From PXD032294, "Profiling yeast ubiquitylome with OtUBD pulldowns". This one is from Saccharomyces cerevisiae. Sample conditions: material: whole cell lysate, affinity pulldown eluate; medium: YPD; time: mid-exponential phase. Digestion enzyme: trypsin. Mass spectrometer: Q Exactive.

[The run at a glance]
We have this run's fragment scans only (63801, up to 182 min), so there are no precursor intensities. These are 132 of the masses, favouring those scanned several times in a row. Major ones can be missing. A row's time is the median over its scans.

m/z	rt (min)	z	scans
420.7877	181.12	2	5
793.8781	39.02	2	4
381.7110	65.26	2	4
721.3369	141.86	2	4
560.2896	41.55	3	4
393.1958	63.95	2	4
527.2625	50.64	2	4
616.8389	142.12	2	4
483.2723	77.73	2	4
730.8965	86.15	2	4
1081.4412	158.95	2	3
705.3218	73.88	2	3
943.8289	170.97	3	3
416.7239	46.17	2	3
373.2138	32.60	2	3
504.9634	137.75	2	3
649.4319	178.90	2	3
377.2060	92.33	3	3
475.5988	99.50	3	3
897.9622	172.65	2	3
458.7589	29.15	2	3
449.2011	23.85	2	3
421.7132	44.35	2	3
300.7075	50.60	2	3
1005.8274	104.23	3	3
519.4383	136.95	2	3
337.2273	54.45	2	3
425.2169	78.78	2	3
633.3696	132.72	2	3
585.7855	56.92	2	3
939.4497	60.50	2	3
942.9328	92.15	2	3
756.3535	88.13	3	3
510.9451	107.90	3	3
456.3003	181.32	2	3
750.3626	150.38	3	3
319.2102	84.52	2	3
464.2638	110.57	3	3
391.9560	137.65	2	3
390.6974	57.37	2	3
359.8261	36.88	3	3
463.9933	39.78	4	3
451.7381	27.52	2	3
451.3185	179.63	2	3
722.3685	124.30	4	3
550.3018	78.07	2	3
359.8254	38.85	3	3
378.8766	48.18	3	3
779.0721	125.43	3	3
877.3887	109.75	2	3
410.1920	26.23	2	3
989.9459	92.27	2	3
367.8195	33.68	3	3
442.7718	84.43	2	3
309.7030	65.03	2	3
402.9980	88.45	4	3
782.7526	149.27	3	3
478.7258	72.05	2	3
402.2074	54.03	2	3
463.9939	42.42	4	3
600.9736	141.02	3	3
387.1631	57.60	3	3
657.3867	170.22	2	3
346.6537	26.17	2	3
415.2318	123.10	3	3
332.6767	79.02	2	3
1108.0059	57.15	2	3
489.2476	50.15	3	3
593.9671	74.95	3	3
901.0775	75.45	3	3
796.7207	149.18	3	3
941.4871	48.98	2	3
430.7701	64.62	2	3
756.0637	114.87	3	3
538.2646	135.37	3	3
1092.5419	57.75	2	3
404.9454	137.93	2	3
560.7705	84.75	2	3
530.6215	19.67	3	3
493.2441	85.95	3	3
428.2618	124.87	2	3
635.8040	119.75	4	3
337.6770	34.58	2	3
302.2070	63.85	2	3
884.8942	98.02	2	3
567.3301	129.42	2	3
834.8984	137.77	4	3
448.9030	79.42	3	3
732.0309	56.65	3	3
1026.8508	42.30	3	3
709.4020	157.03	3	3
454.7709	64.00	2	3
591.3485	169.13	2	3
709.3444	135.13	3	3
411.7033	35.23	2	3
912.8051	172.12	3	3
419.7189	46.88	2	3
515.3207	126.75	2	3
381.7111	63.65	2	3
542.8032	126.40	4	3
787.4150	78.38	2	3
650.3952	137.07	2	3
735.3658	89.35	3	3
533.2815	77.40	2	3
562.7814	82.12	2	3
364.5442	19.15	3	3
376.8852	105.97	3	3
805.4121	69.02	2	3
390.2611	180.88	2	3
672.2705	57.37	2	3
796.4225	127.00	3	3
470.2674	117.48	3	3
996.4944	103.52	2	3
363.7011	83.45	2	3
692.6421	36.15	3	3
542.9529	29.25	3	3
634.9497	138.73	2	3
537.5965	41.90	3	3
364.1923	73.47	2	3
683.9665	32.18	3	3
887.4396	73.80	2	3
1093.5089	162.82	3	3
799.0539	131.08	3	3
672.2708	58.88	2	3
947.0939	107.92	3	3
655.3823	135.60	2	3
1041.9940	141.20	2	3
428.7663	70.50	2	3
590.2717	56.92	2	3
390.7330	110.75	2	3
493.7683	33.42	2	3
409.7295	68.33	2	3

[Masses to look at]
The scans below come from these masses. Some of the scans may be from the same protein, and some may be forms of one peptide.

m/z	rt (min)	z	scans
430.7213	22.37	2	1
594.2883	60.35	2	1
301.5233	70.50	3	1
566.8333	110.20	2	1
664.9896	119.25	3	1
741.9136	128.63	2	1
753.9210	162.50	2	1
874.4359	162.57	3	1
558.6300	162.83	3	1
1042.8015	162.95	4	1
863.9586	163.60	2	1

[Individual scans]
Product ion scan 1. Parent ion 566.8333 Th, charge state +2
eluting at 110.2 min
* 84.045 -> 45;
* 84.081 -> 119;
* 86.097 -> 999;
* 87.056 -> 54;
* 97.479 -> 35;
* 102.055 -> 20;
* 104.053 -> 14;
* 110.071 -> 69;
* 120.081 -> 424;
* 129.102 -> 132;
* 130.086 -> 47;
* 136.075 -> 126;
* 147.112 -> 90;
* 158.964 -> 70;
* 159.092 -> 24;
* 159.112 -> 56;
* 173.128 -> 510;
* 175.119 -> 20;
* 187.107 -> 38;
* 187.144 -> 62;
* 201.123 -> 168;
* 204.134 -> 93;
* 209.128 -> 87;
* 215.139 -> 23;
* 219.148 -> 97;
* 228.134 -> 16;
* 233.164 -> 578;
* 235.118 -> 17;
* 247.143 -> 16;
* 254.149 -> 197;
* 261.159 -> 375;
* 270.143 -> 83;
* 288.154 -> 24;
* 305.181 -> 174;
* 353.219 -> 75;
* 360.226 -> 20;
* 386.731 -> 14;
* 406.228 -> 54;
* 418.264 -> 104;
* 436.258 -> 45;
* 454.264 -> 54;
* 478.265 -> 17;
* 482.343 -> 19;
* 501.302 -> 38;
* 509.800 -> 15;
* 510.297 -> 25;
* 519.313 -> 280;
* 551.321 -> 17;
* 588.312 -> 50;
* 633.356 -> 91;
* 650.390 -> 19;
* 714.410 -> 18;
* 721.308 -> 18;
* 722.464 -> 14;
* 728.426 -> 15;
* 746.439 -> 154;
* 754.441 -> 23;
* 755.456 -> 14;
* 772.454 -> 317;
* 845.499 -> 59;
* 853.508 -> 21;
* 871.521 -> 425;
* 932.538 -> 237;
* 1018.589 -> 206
Top candidate: SLSVLNLTGTK [confident, 98%]
What each peak is:
  147.112 y1
  305.181 y3
  406.228 y4
  519.313 y5
  633.356 y6
  746.439 y7
  845.499 y8
  932.538 y9
  201.123 b2
  288.154 b3
  129.102 y1-H2O
  130.086 y1-NH3
  501.302 y5-H2O
  728.426 y7-H2O
  270.143 b3-H2O
  173.128 a2
  159.112 internal-SV-CO
  187.107 internal-SV
  187.144 internal-LT-CO
  215.139 internal-LT
  228.134 internal-LN
  84.081 Imm-K-NH3
  86.097 Imm-L/I
  87.056 Imm-N

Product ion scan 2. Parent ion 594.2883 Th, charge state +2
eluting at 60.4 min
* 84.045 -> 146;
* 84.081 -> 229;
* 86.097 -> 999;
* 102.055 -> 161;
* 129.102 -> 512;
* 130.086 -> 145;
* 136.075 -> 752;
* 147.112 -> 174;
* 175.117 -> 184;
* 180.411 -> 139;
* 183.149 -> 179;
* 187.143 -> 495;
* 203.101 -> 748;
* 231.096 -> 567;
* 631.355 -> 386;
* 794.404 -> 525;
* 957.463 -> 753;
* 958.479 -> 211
Top candidate: TEYYSQLQR [confident, 99%]
What each peak is:
  175.117 y1
  631.355 y5
  794.404 y6
  957.463 y7
  231.096 b2
  203.101 a2
  84.045 Imm-E-H2O
  86.097 Imm-L/I
  102.055 Imm-E
  136.075 Imm-Y

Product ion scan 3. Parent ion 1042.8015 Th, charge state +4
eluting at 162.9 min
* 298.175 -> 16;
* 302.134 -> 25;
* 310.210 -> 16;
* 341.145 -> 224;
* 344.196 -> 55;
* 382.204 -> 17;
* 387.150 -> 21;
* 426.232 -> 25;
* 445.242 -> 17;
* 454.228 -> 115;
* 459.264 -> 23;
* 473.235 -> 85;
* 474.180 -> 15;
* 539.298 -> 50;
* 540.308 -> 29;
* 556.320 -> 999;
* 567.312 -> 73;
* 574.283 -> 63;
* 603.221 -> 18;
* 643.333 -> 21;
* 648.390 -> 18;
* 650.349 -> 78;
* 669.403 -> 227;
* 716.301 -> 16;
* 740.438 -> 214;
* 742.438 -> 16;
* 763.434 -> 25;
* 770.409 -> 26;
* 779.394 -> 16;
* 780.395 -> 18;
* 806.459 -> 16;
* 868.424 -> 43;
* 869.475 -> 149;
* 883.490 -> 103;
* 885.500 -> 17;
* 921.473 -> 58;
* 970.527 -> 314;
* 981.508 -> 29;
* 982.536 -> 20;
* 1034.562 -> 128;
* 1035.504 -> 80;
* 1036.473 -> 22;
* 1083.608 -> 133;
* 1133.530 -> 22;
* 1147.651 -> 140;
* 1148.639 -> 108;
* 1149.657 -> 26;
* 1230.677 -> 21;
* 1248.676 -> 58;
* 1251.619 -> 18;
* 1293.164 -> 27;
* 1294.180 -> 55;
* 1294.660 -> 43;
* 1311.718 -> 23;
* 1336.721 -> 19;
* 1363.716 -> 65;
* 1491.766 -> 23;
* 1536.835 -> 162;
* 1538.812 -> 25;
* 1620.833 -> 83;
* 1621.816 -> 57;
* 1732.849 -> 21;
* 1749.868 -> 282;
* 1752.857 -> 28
Top candidate: LVQGLHSADILTDQEEPFVETPVLPQDLLTEAIPGNIR [confident, 99%]
What each peak is:
  459.264 y4
  556.320 y5
  669.403 y6
  740.438 y7
  869.475 y8
  970.527 y9
  1083.608 y10
  1311.718 y12
  1536.835 y14
  648.390 b6
  806.459 b8
  921.473 b9
  1034.562 b10
  1147.651 b11
  1248.676 b12
  1363.716 b13
  1491.766 b14
  1620.833 b15
  1749.868 b16
  539.298 y5-NH3
  1230.677 b12-H2O
  1732.849 b16-NH3
  1251.619 b23-NH3(2+)
  298.175 internal-TPV
  302.134 internal-TEA
  310.210 internal-PVL
  341.145 internal-PQD
  344.196 internal-PFV
  387.150 internal-QEE
  454.228 internal-LPQD
  473.235 internal-EPFV
  474.180 internal-TDQE
  567.312 internal-PQDLL
  574.283 internal-PFVET
  650.349 internal-PVLPQD

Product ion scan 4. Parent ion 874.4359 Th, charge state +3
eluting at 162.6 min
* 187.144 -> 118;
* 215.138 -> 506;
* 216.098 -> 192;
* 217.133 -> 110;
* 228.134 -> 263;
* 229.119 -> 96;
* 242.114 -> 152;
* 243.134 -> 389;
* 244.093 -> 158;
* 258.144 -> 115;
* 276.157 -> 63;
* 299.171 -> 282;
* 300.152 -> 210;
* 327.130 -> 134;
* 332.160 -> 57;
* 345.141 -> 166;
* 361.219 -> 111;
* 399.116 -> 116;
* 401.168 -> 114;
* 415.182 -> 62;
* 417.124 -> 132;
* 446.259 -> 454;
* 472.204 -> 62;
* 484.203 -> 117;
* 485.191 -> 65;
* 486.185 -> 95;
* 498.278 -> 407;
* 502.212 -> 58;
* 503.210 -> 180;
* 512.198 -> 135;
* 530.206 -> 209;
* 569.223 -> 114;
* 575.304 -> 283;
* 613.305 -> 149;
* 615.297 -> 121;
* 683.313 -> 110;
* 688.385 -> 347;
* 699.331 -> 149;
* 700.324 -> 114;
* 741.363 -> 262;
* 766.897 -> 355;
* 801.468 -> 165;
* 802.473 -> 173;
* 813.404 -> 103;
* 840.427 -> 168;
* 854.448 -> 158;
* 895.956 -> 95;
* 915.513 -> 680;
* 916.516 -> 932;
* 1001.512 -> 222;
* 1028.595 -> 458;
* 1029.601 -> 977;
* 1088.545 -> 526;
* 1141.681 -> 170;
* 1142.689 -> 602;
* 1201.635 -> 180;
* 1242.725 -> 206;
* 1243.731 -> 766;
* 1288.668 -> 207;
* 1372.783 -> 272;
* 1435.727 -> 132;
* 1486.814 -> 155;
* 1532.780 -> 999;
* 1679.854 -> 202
Top candidate: LEGDDIAVQFPFSLSFLQDHSVR isolated at M+1 [possible, 55%]; alternatively LEGDDIAVQ(deam)FPFSLSFLQDHSVR [unlikely, 35%]
Either deamidation, or the instrument picked a heavier isotope.
What each peak is (first sequence):
  361.219 y3
  498.278 y4
  613.305 y5
  741.363 y6
  854.448 y7
  1001.512 y8
  1201.635 y10
  1288.668 y11
  1435.727 y12
  766.897 y13(2+)
  1679.854 y14
  840.427 y14(2+)
  243.134 b2
  300.152 b3
  415.182 b4
  530.206 b5
  813.404 b8
  1088.545 b10
  1532.780 b14
  895.956 y15-NH3(2+)
  512.198 b5-H2O
  215.138 a2
  502.212 a5
  299.171 internal-AVQ
  332.160 internal-PFS
  401.168 internal-GDDI
  417.124 internal-EGDD

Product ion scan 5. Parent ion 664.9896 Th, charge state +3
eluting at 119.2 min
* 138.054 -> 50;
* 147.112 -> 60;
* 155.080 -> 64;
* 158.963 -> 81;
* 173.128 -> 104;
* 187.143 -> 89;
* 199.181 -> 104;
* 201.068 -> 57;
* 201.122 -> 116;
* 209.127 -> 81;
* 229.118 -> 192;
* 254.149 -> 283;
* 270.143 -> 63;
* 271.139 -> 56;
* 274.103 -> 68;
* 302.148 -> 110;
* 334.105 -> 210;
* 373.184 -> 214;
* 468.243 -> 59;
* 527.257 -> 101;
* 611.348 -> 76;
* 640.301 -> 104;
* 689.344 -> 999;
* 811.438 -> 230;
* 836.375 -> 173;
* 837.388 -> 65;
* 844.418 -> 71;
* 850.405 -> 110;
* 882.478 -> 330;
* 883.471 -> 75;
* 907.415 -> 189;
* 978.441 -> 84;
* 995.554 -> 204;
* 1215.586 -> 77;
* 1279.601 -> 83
Top candidate: IDLGDTVPGFAAM(ox)PESAASK [probable, 90%]
What each peak is:
  147.112 y1
  689.344 y7
  836.375 y8
  907.415 y9
  1279.601 y13
  640.301 y13(2+)
  229.118 b2
  201.122 a2
  254.149 internal-VPG
  274.103 internal-GDT
  302.148 internal-PGF
  373.184 internal-PGFA

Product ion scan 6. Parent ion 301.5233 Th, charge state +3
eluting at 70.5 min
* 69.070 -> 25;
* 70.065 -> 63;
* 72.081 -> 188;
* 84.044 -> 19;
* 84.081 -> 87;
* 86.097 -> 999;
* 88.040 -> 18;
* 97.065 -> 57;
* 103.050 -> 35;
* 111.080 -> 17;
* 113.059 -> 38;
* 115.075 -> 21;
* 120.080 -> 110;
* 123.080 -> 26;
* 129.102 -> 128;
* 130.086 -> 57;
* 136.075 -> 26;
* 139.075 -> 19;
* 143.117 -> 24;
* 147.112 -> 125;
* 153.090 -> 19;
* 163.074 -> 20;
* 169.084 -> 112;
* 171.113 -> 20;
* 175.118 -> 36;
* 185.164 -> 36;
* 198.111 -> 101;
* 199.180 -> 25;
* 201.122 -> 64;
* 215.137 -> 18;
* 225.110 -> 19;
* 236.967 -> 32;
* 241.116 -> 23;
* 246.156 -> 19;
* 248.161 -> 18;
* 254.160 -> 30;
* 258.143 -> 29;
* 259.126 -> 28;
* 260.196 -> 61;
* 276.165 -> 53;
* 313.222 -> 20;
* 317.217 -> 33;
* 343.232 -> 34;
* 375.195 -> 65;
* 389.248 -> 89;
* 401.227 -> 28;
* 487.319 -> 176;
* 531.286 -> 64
Top candidate: RPFLLTR [probable, 95%]
What each peak is:
  175.118 y1
  276.165 y2
  389.248 y3
  254.160 b2
  401.227 b3
  215.137 internal-LT
  70.065 Imm-P
  86.097 Imm-L/I
  120.080 Imm-F

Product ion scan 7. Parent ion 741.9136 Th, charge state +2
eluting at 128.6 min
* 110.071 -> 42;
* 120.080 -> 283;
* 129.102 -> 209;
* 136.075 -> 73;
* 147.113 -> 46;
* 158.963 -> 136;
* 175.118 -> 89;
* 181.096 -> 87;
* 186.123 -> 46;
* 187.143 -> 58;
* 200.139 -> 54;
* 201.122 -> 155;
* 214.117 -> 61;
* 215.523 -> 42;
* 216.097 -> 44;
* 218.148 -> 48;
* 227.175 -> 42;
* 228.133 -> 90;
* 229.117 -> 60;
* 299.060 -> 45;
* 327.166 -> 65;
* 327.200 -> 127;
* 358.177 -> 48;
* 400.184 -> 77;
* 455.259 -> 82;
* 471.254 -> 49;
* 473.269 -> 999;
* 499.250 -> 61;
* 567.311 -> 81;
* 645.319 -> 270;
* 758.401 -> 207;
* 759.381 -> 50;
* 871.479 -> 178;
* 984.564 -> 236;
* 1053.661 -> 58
Top candidate: GDINVLLLGDPGTAK [confident, 99%]
What each peak is:
  147.113 y1
  218.148 y2
  473.269 y5
  645.319 y7
  758.401 y8
  871.479 y9
  984.564 y10
  400.184 b4
  499.250 b5
  129.102 y1-H2O
  200.139 y2-H2O
  201.122 y2-NH3
  455.259 y5-H2O
  471.254 a5
  186.123 internal-NV-CO
  214.117 internal-NV
  227.175 internal-LL
  228.133 internal-IN
  229.117 internal-DI
  327.166 internal-PGTA
  327.200 internal-INV

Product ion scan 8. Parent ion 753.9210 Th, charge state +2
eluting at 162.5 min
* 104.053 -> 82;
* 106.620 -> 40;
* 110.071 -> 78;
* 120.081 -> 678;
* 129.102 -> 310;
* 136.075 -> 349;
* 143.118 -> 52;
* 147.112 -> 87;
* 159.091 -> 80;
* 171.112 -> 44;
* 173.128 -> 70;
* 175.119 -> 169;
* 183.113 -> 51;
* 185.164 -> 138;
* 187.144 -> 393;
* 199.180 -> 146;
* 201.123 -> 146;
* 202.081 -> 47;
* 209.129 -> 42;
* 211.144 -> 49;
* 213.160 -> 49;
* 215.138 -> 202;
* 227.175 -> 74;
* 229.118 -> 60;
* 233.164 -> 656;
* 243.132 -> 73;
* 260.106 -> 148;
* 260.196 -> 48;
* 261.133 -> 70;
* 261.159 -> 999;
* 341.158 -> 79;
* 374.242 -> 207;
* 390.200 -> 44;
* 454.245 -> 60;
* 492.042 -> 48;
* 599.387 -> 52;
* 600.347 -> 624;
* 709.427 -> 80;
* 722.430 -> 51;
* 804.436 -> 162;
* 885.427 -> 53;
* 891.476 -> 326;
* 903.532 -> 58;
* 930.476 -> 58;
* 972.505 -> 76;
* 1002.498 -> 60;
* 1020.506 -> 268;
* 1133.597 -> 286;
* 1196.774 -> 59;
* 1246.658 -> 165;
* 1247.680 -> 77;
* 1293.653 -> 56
Top candidate: IFILESGFPGWLK [confident, 99%]
What each peak is:
  147.112 y1
  260.196 y2
  600.347 y5
  804.436 y7
  891.476 y8
  1020.506 y9
  1133.597 y10
  1246.658 y11
  261.159 b2
  374.242 b3
  129.102 y1-H2O
  1002.498 y9-H2O
  233.164 a2
  199.180 internal-IL-CO
  215.138 internal-LE-CO
  227.175 internal-IL
  243.132 internal-LE
  341.158 internal-PGW
  454.245 internal-PGWL
  120.081 Imm-F
  159.091 Imm-W

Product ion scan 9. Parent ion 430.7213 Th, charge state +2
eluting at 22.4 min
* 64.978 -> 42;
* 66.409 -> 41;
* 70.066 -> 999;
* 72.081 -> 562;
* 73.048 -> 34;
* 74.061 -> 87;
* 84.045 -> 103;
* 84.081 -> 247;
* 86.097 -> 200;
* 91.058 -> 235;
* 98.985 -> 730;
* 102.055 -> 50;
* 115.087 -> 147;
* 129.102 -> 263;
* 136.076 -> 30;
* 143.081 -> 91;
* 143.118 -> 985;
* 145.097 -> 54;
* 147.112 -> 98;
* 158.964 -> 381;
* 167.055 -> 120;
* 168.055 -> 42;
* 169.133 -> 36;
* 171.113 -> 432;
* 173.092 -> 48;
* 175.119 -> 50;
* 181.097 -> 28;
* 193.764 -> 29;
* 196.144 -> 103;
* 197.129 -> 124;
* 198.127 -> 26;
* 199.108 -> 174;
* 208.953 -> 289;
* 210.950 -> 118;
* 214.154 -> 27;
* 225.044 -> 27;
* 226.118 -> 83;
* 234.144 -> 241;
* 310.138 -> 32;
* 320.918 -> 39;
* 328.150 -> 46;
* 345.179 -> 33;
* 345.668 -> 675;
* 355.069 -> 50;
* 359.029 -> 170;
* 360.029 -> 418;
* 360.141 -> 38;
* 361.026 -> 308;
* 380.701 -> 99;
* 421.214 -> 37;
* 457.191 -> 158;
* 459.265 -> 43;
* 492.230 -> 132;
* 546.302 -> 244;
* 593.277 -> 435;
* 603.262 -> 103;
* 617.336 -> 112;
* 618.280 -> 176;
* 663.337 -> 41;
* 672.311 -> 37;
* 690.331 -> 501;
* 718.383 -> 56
Top candidate: AVPTEESK [confident, 99%]
What each peak is:
  147.112 y1
  234.144 y2
  492.230 y4
  593.277 y5
  690.331 y6
  345.668 y6(2+)
  171.113 b2
  129.102 y1-H2O
  345.179 y3-H2O
  143.118 a2
  169.133 internal-VP-CO
  181.097 internal-PT-H2O
  197.129 internal-VP
  199.108 internal-PT
  310.138 internal-PTE-H2O
  328.150 internal-PTE
  360.141 internal-TEE
  457.191 internal-PTEE
  70.066 Imm-P
  72.081 Imm-V
  74.061 Imm-T
  84.045 Imm-E-H2O
  84.081 Imm-K-NH3
  102.055 Imm-E
Probable second peptide in the scan: AATASANVR (2+), giving b2 143.081, y1 175.119, y4 459.265, y5 546.302, y6 617.336, y7 718.383

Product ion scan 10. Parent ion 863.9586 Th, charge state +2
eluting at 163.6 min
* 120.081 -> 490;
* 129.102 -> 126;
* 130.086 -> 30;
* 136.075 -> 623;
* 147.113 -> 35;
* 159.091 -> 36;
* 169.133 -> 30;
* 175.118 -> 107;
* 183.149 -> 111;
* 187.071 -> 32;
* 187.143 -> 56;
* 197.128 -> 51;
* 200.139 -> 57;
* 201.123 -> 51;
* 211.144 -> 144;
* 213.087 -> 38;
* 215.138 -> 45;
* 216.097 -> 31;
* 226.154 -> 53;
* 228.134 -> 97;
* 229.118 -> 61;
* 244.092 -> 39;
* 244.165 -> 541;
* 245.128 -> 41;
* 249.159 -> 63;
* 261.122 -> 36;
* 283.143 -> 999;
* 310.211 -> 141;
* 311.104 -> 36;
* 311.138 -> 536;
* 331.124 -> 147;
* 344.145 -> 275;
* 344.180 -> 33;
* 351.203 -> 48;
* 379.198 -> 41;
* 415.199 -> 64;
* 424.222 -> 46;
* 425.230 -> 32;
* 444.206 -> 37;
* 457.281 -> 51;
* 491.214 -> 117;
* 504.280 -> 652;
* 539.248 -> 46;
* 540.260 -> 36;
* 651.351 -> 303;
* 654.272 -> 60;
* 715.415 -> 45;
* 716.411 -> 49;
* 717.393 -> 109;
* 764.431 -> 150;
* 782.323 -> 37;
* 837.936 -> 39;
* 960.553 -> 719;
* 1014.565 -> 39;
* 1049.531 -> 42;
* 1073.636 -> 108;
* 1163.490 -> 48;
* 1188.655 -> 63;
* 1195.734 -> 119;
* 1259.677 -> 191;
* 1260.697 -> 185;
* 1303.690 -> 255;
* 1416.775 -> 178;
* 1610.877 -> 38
Top candidate: FYIDDLPVLFPYPK [confident, 99%]
What each peak is:
  147.113 y1
  244.165 y2
  504.280 y4
  651.351 y5
  764.431 y6
  960.553 y8
  1073.636 y9
  1188.655 y10
  1303.690 y11
  1416.775 y12
  311.138 b2
  424.222 b3
  539.248 b4
  654.272 b5
  129.102 y1-H2O
  130.086 y1-NH3
  226.154 y2-H2O
  283.143 a2
  169.133 internal-PV-CO
  183.149 internal-LP-CO
  197.128 internal-PV
  201.123 internal-ID-CO
  211.144 internal-LP
  229.118 internal-ID
  245.128 internal-FP
  261.122 internal-PY
  310.211 internal-LPV
  344.145 internal-IDD
  457.281 internal-PVLF
  717.393 internal-PVLFPY
  120.081 Imm-F
  136.075 Imm-Y

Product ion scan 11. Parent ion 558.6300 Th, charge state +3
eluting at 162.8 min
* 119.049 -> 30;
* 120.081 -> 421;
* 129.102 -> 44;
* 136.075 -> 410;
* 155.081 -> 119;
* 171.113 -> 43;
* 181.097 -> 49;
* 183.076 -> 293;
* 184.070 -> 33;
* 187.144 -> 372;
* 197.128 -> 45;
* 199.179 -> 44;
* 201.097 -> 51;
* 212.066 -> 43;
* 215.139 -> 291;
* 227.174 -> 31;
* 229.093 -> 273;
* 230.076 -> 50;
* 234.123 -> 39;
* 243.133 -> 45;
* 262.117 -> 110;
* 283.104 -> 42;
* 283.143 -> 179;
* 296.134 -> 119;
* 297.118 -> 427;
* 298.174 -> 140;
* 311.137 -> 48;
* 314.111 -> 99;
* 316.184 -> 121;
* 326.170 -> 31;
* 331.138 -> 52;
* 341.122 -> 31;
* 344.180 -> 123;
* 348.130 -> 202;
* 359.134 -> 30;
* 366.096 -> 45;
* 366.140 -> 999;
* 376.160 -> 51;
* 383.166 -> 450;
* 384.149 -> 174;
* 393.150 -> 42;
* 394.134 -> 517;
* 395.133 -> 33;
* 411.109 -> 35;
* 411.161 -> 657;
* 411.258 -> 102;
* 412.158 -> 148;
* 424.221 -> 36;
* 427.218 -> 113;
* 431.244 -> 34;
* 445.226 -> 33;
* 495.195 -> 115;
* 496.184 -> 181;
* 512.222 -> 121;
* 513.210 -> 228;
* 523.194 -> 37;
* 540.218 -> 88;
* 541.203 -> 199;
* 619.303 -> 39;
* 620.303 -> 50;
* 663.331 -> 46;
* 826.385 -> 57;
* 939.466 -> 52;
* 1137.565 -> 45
Top candidate: YFLLPTLYTMFHK [probable, 90%]
What each peak is:
  431.244 y3
  663.331 y5
  826.385 y6
  939.466 y7
  1137.565 y9
  311.137 b2
  424.221 b3
  129.102 y1-H2O
  283.143 a2
  120.081 Imm-F
  136.075 Imm-Y

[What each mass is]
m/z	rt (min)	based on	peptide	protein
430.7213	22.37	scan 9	AVPTEESK	YPT31
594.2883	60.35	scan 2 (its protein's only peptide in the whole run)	TEYYSQLQR	IRC20 (rests on one peptide)
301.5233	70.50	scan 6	RPFLLTR	ROT2
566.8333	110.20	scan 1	SLSVLNLTGTK	AIM24
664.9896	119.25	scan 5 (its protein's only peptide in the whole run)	IDLGDTVPGFAAM(ox)PESAASK	LAG1 (rests on one peptide)
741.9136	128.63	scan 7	GDINVLLLGDPGTAK	MCM5 (or a close relative)
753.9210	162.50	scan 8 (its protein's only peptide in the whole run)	IFILESGFPGWLK	DOA4 (rests on one peptide)
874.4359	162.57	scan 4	LEGDDIAVQFPFSLSFLQDHSVR isolated at M+1 (uncertain)	ROT2
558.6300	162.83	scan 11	YFLLPTLYTMFHK	ROT2
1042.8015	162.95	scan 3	LVQGLHSADILTDQEEPFVETPVLPQDLLTEAIPGNIR	RAD3
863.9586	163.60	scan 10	FYIDDLPVLFPYPK	RAD3

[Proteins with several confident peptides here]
- Scans 3 and 10: 2 peptides of General transcription and DNA repair factor IIH helicase subunit XPD/RAD3 (RAD3, P06839). These scans cover residues 3-16 and 289-326 of its 778 residues.
- Scans 4, 6 and 11: 3 peptides of Glucosidase 2 subunit alpha (ROT2, P38138). These scans cover residues 80-102, 592-598 and 701-713 of its 954 residues.